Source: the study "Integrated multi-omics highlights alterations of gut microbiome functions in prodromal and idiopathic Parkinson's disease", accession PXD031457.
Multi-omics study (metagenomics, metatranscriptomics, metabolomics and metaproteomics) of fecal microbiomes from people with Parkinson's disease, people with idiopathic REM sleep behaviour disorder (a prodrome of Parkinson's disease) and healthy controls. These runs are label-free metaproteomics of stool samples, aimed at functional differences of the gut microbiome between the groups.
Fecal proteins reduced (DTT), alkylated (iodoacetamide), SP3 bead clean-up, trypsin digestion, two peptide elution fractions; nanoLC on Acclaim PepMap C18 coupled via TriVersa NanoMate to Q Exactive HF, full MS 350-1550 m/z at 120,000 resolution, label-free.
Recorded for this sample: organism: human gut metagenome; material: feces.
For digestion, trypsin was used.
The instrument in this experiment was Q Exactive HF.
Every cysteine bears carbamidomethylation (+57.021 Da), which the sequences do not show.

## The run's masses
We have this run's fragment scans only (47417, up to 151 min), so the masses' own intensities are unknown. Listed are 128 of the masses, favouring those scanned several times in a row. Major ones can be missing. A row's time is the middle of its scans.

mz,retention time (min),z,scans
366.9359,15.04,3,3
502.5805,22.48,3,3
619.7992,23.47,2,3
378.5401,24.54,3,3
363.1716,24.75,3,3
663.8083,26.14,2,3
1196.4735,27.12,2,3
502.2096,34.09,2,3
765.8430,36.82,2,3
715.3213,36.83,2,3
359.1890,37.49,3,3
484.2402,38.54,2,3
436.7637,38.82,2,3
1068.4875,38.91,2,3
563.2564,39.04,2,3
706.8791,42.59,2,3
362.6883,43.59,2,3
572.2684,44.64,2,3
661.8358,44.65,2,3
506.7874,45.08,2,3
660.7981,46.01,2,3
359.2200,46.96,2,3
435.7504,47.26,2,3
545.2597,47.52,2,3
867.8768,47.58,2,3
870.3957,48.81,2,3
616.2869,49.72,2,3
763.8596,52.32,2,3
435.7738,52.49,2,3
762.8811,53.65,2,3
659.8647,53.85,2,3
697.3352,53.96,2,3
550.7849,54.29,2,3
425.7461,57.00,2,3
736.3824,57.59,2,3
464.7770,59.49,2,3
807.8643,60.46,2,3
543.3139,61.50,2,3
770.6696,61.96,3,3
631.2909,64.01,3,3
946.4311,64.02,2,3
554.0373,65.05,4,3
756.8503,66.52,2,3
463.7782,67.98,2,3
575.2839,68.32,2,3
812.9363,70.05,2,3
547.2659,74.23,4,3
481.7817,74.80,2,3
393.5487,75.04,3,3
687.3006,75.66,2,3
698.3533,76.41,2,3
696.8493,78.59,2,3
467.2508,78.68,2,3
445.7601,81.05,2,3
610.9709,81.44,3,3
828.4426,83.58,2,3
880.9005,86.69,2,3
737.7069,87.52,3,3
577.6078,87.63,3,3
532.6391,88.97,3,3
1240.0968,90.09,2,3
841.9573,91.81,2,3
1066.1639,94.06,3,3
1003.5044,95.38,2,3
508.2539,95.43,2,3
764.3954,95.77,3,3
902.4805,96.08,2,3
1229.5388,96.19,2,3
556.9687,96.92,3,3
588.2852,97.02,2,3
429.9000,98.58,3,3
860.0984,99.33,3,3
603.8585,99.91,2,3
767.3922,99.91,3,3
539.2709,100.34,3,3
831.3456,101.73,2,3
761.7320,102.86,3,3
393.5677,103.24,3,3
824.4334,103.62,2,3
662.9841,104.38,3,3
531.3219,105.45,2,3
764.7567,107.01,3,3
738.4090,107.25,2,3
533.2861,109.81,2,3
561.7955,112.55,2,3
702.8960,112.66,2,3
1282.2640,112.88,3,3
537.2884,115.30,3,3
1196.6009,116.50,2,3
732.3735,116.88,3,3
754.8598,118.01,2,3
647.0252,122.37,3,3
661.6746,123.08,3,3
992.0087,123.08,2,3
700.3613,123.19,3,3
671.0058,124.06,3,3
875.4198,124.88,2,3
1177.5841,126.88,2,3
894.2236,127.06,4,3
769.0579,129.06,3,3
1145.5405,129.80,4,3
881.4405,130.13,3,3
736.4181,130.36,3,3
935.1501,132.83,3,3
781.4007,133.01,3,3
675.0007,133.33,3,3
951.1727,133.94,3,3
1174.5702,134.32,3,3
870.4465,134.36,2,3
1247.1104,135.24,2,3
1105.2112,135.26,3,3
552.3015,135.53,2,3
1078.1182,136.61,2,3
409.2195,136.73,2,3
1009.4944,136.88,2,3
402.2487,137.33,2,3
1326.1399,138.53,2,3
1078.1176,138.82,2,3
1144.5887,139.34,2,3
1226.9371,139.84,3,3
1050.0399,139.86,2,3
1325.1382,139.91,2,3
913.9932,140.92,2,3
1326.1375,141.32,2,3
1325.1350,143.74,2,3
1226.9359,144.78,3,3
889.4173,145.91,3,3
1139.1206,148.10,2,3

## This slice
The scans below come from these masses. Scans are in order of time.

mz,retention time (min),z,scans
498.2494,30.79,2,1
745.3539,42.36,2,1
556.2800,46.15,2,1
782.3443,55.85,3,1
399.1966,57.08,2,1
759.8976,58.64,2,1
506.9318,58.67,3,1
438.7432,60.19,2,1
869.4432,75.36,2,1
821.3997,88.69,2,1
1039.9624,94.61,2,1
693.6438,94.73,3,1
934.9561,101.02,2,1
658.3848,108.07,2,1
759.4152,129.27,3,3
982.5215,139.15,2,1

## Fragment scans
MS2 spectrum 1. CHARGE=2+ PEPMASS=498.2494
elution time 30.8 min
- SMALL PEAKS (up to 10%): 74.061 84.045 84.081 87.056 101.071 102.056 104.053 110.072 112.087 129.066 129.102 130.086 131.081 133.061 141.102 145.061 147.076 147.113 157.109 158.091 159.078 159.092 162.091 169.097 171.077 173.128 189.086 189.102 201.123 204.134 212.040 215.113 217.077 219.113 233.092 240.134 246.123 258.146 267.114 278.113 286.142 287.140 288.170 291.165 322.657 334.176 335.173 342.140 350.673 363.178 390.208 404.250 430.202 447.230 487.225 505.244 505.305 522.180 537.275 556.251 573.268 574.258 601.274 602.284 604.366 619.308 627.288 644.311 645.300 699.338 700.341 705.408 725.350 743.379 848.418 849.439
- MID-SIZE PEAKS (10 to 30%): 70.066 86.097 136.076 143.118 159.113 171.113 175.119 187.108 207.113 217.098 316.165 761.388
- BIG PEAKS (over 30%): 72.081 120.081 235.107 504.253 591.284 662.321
Putative IDs:
* FSVASGGGTGR	0.99
Explained peaks: 72.081 = Imm-V; 74.061 = Imm-T; 112.087 = Imm-R-NH3; 120.081 = Imm-F; 131.081 = internal AS-CO; 143.118 = internal VA-CO; 145.061 = internal SG; 157.109 = y1-H2O; 158.091 = y1-NH3; 159.078 = internal AS; 159.113 = internal SV-CO; 169.097 = internal SV-H2O; 171.113 = internal VA; 175.119 = y1; 187.108 = internal SV; 207.113 = a2; 215.113 = y2-NH3; 217.098 = b2-H2O; 235.107 = b2; 240.134 = internal SVA-H2O; 258.146 = internal SVA; 287.140 = y7-H2O 2+; 316.165 = b3-H2O; 322.657 = y8-H2O 2+; 334.176 = b3; 390.208 = y4; 430.202 = y5-NH3; 447.230 = y5; 487.225 = y6-NH3; 504.253 = y6; 573.268 = y7-H2O; 574.258 = y7-NH3; 591.284 = y7; 644.311 = y8-H2O; 645.300 = b8-H2O; 662.321 = y8; 743.379 = y9-H2O; 761.388 = y9; 848.418 = y10

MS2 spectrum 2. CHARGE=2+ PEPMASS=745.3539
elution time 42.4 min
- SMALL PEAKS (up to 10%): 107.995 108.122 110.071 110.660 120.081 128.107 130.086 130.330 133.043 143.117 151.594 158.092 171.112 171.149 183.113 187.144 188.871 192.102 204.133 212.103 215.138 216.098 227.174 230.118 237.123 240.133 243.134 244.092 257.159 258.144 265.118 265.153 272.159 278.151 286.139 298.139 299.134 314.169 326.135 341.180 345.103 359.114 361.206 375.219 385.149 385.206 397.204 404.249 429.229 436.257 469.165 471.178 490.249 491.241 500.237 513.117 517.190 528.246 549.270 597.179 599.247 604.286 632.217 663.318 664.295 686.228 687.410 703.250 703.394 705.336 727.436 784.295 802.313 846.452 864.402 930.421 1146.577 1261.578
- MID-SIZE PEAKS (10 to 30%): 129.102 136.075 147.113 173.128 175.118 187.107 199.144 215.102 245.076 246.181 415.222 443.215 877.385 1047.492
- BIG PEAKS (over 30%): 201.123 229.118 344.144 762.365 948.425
Putative IDs:
* VEDVVAN[+0.9840]GTNEDVK	0.99
Explained peaks: 129.102 = y1-H2O; 130.086 = y1-NH3; 143.117 = internal VA-CO; 147.113 = y1; 171.112 = internal VA; 171.149 = internal VV-CO; 187.107 = internal DV-CO; 199.144 = internal VV; 201.123 = a2; 215.102 = internal DV; 216.098 = internal TN; 229.118 = b2; 244.092 = internal NE; 245.076 = internal ED; 246.181 = y2; 286.139 = internal VAN[+0.9840]; 314.169 = internal DVV; 326.135 = b3-H2O; 344.144 = b3; 361.206 = y3; 385.206 = internal DVVA; 443.215 = b4; 490.249 = y4; 604.286 = y5; 705.336 = y6; 762.365 = y7; 877.385 = y8; 930.421 = y9-H2O; 948.425 = y9; 1047.492 = y10; 1146.577 = y11; 1261.578 = y12

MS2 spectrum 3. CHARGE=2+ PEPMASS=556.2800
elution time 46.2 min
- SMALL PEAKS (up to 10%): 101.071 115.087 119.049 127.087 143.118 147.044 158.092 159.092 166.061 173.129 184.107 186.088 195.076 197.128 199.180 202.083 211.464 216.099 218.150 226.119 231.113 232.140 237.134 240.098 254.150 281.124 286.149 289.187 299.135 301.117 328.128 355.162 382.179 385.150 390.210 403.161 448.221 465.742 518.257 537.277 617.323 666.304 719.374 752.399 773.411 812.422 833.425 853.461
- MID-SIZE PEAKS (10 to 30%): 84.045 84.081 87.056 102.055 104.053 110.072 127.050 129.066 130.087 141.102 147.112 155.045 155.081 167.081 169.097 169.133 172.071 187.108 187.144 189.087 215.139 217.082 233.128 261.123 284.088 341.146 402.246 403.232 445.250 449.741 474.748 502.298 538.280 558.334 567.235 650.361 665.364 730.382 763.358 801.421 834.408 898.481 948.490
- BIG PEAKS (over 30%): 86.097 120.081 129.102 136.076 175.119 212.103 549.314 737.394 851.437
Putative IDs:
* YPNSTFVAGR	0.99
Explained peaks: 87.056 = Imm-N; 120.081 = Imm-F; 136.076 = Imm-Y; 158.092 = y1-NH3; 175.119 = y1; 232.140 = y2; 233.128 = a2; 261.123 = b2; 281.124 = internal PNS-H2O; 286.149 = y3-NH3; 299.135 = internal PNS; 402.246 = y4; 465.742 = y9-H2O 2+; 474.748 = y9 2+; 549.314 = y5; 650.361 = y6; 737.394 = y7; 833.425 = y8-H2O; 834.408 = y8-NH3; 851.437 = y8; 948.490 = y9
Looks chimeric with: GNEFYVNAAK (2+), giving 147.112 = y1; 172.071 = b2; 218.150 = y2; 289.187 = y3; 301.117 = b3; 403.232 = y4; 502.298 = y5; 665.364 = y6

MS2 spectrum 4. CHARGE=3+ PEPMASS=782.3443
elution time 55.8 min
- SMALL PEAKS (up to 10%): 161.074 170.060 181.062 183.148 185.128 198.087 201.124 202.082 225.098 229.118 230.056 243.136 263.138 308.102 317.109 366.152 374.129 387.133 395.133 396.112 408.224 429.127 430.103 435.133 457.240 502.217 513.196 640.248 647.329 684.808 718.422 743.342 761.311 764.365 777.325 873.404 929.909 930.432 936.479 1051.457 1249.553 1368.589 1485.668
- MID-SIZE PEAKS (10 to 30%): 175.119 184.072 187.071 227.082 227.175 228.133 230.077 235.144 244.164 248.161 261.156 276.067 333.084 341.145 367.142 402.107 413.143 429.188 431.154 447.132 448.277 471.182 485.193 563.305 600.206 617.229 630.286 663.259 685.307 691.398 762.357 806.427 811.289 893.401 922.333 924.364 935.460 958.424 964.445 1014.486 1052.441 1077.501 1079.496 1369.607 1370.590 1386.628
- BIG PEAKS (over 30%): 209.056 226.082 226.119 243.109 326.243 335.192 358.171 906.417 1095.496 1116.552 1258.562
Putative IDs:
* NQWGGSNDVQYCEDKDISTK isolated at M+1	0.99
Explained peaks: 184.072 = internal GGS-H2O; 202.082 = internal GGS; 225.098 = b2-H2O; 226.082 = b2-NH3; 243.109 = b2; 248.161 = y2; 317.109 = internal SND; 335.192 = y3; 374.129 = internal GSND; 429.188 = b3; 448.277 = y4; 563.305 = y5; 684.808 = y11-H2O 2+; 685.307 = y11-NH3 2+; 691.398 = y6; 743.342 = y12 2+; 806.427 = y7; 929.909 = y16 2+; 935.460 = y8; 958.424 = y17 2+; 1051.457 = y18 2+; 1077.501 = y9-H2O; 1095.496 = y9; 1258.562 = y10; 1369.607 = y11-NH3; 1386.628 = y11; 1485.668 = y12

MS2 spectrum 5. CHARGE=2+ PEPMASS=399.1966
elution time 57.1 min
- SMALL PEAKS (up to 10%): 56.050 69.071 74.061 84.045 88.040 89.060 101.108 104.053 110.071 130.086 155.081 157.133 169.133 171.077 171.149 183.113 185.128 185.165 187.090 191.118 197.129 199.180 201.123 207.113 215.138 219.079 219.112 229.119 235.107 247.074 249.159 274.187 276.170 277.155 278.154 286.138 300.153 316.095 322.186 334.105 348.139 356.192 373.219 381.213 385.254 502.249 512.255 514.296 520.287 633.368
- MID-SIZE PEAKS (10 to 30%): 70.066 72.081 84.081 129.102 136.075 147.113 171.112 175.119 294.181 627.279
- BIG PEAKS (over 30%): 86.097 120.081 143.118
Putative IDs:
* GLDMSFK	0.75
* none of these	0.25
Explained peaks: 84.081 = Imm-K-NH3; 86.097 = Imm-L/I; 88.040 = Imm-D; 101.108 = Imm-K; 104.053 = Imm-M; 120.081 = Imm-F; 129.102 = y1-H2O; 130.086 = y1-NH3; 143.118 = a2; 147.113 = y1; 171.112 = b2; 201.123 = internal LD-CO; 207.113 = internal SF-CO; 219.079 = internal MS; 229.119 = internal LD; 235.107 = internal SF; 247.074 = internal DM; 276.170 = y2-H2O; 277.155 = y2-NH3; 286.138 = b3; 294.181 = y2; 316.095 = internal DMS-H2O; 334.105 = internal DMS; 381.213 = y3; 512.255 = y4; 627.279 = y5

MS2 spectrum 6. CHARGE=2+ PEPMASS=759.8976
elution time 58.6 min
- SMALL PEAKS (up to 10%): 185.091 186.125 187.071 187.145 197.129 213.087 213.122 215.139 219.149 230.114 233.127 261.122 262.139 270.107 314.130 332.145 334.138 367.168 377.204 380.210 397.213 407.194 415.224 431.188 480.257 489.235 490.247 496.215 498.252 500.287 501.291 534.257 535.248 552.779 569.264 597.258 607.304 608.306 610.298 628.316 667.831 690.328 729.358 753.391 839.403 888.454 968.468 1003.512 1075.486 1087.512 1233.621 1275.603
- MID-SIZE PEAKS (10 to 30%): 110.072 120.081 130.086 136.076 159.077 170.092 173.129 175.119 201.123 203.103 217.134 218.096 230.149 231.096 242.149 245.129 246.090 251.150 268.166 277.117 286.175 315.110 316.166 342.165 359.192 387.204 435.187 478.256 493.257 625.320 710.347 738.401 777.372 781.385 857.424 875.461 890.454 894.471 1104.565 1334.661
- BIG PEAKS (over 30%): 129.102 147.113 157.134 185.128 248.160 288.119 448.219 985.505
Putative IDs:
* ALTETQHLFTETK	0.99
Explained peaks: 110.072 = Imm-H; 120.081 = Imm-F; 129.102 = y1-H2O; 130.086 = y1-NH3; 147.113 = y1; 157.134 = a2; 185.128 = b2; 187.145 = internal LT-CO; 197.129 = internal LT-H2O; 203.103 = internal TE-CO; 213.087 = internal TE-H2O; 215.139 = internal LT; 230.114 = internal TQ; 230.149 = y2-H2O; 231.096 = internal TE; 248.160 = y2; 251.150 = internal HL; 268.166 = b3-H2O; 286.175 = b3; 332.145 = internal TET; 359.192 = y3-H2O; 377.204 = y3; 397.213 = b4-H2O; 415.224 = b4; 478.256 = y4; 480.257 = internal TQHL; 493.257 = y8-H2O 2+; 496.215 = internal ETQH; 498.252 = b5-H2O; 552.779 = y9 2+; 607.304 = y5-H2O; 608.306 = y10-H2O 2+; 625.320 = y5; 667.831 = y11 2+; 738.401 = y6; 753.391 = a7; 781.385 = b7; 875.461 = y7; 894.471 = b8; 985.505 = y8-H2O; 1003.512 = y8; 1104.565 = y9; 1233.621 = y10; 1334.661 = y11

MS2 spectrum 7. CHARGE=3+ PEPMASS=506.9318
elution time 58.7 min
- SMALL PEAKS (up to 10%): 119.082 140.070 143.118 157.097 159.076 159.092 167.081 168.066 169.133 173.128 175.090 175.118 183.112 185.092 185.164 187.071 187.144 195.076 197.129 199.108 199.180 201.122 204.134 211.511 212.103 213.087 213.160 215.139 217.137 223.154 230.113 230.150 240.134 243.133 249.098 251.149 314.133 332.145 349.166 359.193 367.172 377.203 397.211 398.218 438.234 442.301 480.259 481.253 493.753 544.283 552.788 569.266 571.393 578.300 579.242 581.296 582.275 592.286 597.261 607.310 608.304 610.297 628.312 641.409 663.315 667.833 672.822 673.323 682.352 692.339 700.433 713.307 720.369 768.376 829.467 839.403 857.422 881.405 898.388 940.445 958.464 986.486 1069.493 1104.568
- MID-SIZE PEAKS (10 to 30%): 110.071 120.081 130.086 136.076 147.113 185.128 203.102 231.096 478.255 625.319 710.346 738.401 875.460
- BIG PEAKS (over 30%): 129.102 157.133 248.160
The same neutral mass as scan 6, in a different charge state and at about the same time. Recurring here: scan 6's y3, y4, y5, y6, y7, y9, y9 2+ and y11 2+.
Putative IDs:
* ALTETQHLFTETK	0.99
Explained peaks: 110.071 = Imm-H; 120.081 = Imm-F; 129.102 = y1-H2O; 130.086 = y1-NH3; 147.113 = y1; 157.133 = a2; 185.128 = b2; 187.144 = internal LT-CO; 197.129 = internal LT-H2O; 203.102 = internal TE-CO; 212.103 = internal TQ-H2O; 213.087 = internal TE-H2O; 215.139 = internal LT; 223.154 = internal HL-CO; 230.113 = internal TQ; 230.150 = y2-H2O; 231.096 = internal TE; 248.160 = y2; 251.149 = internal HL; 314.133 = internal TET-H2O; 332.145 = internal TET; 359.193 = y3-H2O; 367.172 = internal TQH; 377.203 = y3; 397.211 = b4-H2O; 398.218 = internal HLF; 438.234 = y7 2+; 478.255 = y4; 480.259 = internal TQHL; 493.753 = y8-NH3 2+; 552.788 = y9 2+; 607.310 = y5-H2O; 625.319 = y5; 667.833 = y11 2+; 738.401 = y6; 875.460 = y7; 986.486 = y8-NH3; 1104.568 = y9

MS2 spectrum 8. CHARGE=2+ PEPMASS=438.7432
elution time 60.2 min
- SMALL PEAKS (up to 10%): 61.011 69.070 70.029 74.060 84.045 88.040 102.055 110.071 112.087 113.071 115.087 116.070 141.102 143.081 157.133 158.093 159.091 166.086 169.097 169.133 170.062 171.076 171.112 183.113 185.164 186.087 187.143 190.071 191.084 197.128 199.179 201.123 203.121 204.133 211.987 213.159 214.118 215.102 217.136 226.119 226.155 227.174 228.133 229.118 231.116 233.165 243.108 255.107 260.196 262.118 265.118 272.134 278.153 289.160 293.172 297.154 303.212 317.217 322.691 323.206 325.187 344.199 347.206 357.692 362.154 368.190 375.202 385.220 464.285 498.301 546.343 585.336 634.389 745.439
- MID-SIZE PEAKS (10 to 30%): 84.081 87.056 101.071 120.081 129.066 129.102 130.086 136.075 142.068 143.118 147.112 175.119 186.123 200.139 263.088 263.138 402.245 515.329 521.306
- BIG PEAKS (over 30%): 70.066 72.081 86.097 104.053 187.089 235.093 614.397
Putative IDs:
* MMVILNR	0.99
Explained peaks: 72.081 = Imm-V; 86.097 = Imm-L/I; 87.056 = Imm-N; 104.053 = Imm-M; 112.087 = Imm-R-NH3; 158.093 = y1-NH3; 175.119 = y1; 185.164 = internal VI-CO; 199.179 = internal IL-CO; 200.139 = internal LN-CO; 203.121 = internal MV-CO; 213.159 = internal VI; 227.174 = internal IL; 228.133 = internal LN; 231.116 = internal MV; 235.093 = a2; 263.088 = b2; 272.134 = y2-NH3; 289.160 = y2; 344.199 = internal MVI; 362.154 = b3; 385.220 = y3-NH3; 402.245 = y3; 498.301 = y4-NH3; 515.329 = y4; 614.397 = y5; 745.439 = y6

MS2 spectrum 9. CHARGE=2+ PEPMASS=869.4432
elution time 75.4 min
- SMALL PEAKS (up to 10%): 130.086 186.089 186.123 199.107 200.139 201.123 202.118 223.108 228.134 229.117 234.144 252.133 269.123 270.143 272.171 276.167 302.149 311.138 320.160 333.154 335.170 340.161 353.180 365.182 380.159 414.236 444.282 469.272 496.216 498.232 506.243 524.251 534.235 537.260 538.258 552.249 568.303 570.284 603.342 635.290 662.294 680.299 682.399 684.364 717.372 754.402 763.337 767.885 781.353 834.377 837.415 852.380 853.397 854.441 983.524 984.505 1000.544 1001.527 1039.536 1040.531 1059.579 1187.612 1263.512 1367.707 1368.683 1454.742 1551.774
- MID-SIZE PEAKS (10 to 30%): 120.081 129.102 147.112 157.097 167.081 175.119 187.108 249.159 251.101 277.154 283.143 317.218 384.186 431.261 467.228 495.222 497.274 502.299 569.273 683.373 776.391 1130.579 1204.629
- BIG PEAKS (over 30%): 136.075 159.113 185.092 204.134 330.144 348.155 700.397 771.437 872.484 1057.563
Putative IDs:
* SVPSYFGQTAPTANLGK	0.99
Explained peaks: 120.081 = Imm-F; 129.102 = y1-H2O; 130.086 = y1-NH3; 136.075 = Imm-Y; 147.112 = y1; 157.097 = internal PS-CO; 159.113 = a2; 167.081 = internal PS-H2O; 185.092 = internal PS; 186.089 = internal GQ; 186.123 = y2-H2O; 187.108 = b2; 199.107 = internal PT; 200.139 = internal NL-CO; 204.134 = y2; 223.108 = internal SY-CO; 228.134 = internal NL; 251.101 = internal SY; 252.133 = internal TAP-H2O; 270.143 = internal TAP; 283.143 = internal YF-CO; 311.138 = internal YF; 317.218 = y3; 330.144 = internal PSY-H2O; 333.154 = internal FGQ; 348.155 = internal PSY; 353.180 = b4-H2O; 384.186 = internal PTAN; 414.236 = y4-NH3; 431.261 = y4; 495.222 = internal PSYF; 496.216 = internal YFGQ; 497.274 = internal PTANL; 502.299 = y5; 552.249 = internal PSYFG; 603.342 = y6; 680.299 = internal PSYFGQ; 683.373 = y7-NH3; 700.397 = y7; 754.402 = y8-NH3; 767.885 = y15-NH3 2+; 771.437 = y8; 776.391 = y15 2+; 872.484 = y9; 983.524 = y10-NH3; 1000.544 = y10; 1040.531 = y11-NH3; 1057.563 = y11; 1187.612 = y12-NH3; 1204.629 = y12; 1367.707 = y13; 1454.742 = y14; 1551.774 = y15

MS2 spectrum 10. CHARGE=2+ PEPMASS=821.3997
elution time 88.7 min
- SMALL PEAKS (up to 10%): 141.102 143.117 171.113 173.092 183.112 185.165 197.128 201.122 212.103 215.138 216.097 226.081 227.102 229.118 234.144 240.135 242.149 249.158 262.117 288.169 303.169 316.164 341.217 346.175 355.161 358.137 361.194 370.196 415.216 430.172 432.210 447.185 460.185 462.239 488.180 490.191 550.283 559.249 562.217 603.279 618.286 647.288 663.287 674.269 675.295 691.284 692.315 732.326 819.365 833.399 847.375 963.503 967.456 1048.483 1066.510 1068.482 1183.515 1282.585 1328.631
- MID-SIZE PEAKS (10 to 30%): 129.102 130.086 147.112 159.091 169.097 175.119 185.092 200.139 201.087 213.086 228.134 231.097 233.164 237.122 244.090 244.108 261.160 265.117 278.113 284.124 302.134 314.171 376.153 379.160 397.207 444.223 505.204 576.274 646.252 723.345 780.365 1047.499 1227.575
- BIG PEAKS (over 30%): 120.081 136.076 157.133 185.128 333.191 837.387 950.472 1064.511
Putative IDs:
* IAETYNIGGFNEWK	0.99
Explained peaks: 120.081 = Imm-F; 129.102 = y1-H2O; 130.086 = y1-NH3; 136.076 = Imm-Y; 143.117 = internal IG-CO; 147.112 = y1; 157.133 = a2; 159.091 = Imm-W; 171.113 = internal IG; 173.092 = internal AE-CO; 185.128 = b2; 200.139 = internal NI-CO; 201.087 = internal AE; 213.086 = internal ET-H2O; 228.134 = internal NI; 231.097 = internal ET; 237.122 = internal TY-CO; 262.117 = internal FN; 265.117 = internal TY; 278.113 = internal YN; 284.124 = internal AET-H2O; 302.134 = internal AET; 314.171 = b3; 316.164 = y2-NH3; 333.191 = y2; 379.160 = internal TYN; 397.207 = b4-H2O; 415.216 = b4; 430.172 = internal NEW; 444.223 = y3-H2O; 462.239 = y3; 559.249 = y4-NH3; 576.274 = y4; 675.295 = b6-NH3; 692.315 = b6; 723.345 = y5; 780.365 = y6; 837.387 = y7; 950.472 = y8; 1047.499 = y9-NH3; 1064.511 = y9; 1066.510 = b10; 1227.575 = y10; 1328.631 = y11

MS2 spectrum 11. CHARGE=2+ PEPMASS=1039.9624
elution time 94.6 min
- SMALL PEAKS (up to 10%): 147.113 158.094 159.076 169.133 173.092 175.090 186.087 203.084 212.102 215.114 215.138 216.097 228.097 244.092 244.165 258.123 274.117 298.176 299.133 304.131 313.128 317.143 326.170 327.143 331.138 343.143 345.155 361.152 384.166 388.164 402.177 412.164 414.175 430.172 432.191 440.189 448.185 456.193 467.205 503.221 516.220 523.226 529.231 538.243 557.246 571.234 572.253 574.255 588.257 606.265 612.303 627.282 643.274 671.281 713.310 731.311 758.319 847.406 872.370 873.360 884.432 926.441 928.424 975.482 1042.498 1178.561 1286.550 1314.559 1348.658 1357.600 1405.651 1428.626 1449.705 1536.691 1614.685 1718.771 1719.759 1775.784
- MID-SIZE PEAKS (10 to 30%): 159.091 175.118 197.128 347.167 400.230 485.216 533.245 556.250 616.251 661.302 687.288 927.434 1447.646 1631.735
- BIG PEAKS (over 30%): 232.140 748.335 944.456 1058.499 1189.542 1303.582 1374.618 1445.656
Putative IDs:
* MATGSWAANMNPVSQWDGR	0.99
Explained peaks: 158.094 = y1-NH3; 159.076 = internal TG; 159.091 = Imm-W; 169.133 = internal PV-CO; 173.092 = internal AT; 175.090 = a2; 175.118 = y1; 186.087 = internal AN; 197.128 = internal PV; 203.084 = b2; 212.102 = internal NP; 215.114 = y2-NH3; 216.097 = internal SQ; 232.140 = y2; 258.123 = internal WA; 274.117 = internal SW; 304.131 = b3; 313.128 = internal GSW-H2O; 317.143 = internal ATGS; 327.143 = internal SWA-H2O; 331.138 = internal GSW; 343.143 = b4-H2O; 345.155 = internal SWA; 347.167 = y3; 361.152 = b4; 384.166 = internal SQW-H2O; 388.164 = internal AANM; 402.177 = internal SQW; 430.172 = b5-H2O; 448.185 = b5; 516.220 = y4-NH3; 533.245 = y4; 616.251 = b6-H2O; 661.302 = y5; 687.288 = b7-H2O; 731.311 = y6-NH3; 748.335 = y6; 847.406 = y7; 872.370 = b9-H2O; 873.360 = b9-NH3; 926.441 = y8-H2O; 927.434 = y8-NH3; 944.456 = y8; 1058.499 = y9; 1189.542 = y10; 1286.550 = y11-NH3; 1303.582 = y11; 1314.559 = b13-NH3; 1357.600 = y12-NH3; 1374.618 = y12; 1428.626 = y13-NH3; 1445.656 = y13; 1631.735 = y14; 1718.771 = y15; 1775.784 = y16

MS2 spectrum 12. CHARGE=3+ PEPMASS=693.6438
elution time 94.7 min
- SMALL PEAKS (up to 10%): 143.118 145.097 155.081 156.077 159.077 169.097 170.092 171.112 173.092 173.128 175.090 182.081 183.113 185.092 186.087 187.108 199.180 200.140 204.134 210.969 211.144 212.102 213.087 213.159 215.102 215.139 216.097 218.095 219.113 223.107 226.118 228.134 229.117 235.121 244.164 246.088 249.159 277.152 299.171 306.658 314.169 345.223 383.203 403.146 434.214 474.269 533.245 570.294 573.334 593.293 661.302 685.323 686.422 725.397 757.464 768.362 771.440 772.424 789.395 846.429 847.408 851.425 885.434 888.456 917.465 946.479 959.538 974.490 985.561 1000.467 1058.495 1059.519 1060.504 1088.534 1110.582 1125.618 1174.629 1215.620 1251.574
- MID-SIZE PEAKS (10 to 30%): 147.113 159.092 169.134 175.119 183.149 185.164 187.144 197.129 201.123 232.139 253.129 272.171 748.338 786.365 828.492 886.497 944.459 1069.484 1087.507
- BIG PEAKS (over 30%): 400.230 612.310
The same neutral mass as scan 11, in a different charge state and at about the same time. Shared peaks include that scan's y1, y2, y4, y5, y6, y7, y8 and y9.
Putative IDs:
* MATGSWAANMNPVSQWDGR	0.90
Explained peaks: 159.092 = Imm-W; 175.090 = a2; 175.119 = y1; 232.139 = y2; 533.245 = y4; 661.302 = y5; 748.338 = y6; 847.408 = y7; 944.459 = y8; 1058.495 = y9

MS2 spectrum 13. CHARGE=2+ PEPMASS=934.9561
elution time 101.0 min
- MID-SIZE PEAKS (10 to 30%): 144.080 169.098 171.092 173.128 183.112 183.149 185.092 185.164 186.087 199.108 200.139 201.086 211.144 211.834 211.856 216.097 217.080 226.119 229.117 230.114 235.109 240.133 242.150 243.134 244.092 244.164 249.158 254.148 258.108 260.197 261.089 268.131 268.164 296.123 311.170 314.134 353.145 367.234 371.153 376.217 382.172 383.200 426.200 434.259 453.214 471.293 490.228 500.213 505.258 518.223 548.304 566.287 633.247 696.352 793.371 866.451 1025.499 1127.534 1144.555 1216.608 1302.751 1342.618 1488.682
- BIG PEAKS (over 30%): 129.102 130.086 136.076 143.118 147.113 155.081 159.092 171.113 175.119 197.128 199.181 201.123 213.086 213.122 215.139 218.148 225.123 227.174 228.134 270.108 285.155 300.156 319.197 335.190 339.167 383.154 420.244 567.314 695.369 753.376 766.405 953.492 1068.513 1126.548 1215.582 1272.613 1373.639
Putative IDs:
* ELGLNSETCVAFNVTSK	0.99
Explained peaks: 129.102 = y1-H2O; 130.086 = y1-NH3; 147.113 = y1; 215.139 = a2; 225.123 = b2-H2O; 243.134 = b2; 300.156 = b3; 335.190 = y3; 434.259 = y4; 548.304 = y5; 695.369 = y6; 766.405 = y7; 1025.499 = y9; 1126.548 = y10; 1342.618 = y12

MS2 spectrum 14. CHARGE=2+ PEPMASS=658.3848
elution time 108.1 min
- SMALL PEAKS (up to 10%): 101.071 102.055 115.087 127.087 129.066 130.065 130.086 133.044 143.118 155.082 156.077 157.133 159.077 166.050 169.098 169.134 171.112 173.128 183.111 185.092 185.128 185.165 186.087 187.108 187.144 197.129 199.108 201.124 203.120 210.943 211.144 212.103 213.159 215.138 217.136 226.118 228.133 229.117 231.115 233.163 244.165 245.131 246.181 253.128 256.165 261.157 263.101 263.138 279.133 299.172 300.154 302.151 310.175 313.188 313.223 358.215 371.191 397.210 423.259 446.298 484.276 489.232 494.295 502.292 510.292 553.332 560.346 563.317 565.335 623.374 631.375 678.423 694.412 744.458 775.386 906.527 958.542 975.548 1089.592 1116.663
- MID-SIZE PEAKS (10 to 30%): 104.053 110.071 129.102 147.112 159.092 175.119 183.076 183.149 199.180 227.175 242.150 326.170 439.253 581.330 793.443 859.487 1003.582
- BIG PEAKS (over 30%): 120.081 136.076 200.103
Putative IDs:
* AQLPLDLAALYK	0.99
Explained peaks: 101.071 = Imm-Q; 129.102 = y1-H2O; 130.086 = y1-NH3; 136.076 = Imm-Y; 147.112 = y1; 183.076 = b2-NH3; 200.103 = b2; 256.165 = internal LAA; 300.154 = internal DLA; 310.175 = y2; 313.188 = b3; 326.170 = internal PLD; 371.191 = internal DLAA; 423.259 = y3; 439.253 = internal LPLD; 494.295 = y4; 502.292 = y9 2+; 510.292 = internal PLDLA; 565.335 = y5; 581.330 = internal PLDLAA; 678.423 = y6; 793.443 = y7; 906.527 = y8; 1003.582 = y9; 1116.663 = y10

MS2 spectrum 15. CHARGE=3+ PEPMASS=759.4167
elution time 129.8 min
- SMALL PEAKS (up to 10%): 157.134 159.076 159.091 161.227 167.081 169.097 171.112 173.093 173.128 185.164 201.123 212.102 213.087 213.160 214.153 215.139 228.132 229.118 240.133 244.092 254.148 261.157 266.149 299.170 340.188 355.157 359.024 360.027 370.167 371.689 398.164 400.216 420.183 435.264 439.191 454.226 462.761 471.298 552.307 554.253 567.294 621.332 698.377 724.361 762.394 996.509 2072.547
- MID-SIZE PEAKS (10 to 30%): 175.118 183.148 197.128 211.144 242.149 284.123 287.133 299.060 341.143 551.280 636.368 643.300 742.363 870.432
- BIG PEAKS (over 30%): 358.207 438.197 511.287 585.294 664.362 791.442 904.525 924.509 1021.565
Putative IDs: no peptide assigned

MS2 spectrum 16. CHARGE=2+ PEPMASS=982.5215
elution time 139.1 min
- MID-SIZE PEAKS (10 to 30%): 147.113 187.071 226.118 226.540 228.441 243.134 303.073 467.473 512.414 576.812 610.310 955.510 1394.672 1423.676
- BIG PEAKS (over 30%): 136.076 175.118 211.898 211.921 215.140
Putative IDs: none found

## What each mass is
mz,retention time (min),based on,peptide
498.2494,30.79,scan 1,FSVASGGGTGR
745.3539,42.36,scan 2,VEDVVAN[+0.9840]GTNEDVK
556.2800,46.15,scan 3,YPNSTFVAGR
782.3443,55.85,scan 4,NQWGGSNDVQYCEDKDISTK isolated at M+1
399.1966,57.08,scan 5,GLDMSFK (uncertain)
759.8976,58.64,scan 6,ALTETQHLFTETK
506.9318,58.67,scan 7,ALTETQHLFTETK
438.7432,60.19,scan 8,MMVILNR
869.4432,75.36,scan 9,SVPSYFGQTAPTANLGK
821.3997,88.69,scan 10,IAETYNIGGFNEWK
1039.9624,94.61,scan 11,MATGSWAANMNPVSQWDGR
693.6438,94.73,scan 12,MATGSWAANMNPVSQWDGR
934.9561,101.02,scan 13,ELGLNSETCVAFNVTSK
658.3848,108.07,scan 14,AQLPLDLAALYK
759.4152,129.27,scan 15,unassigned
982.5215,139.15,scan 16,unassigned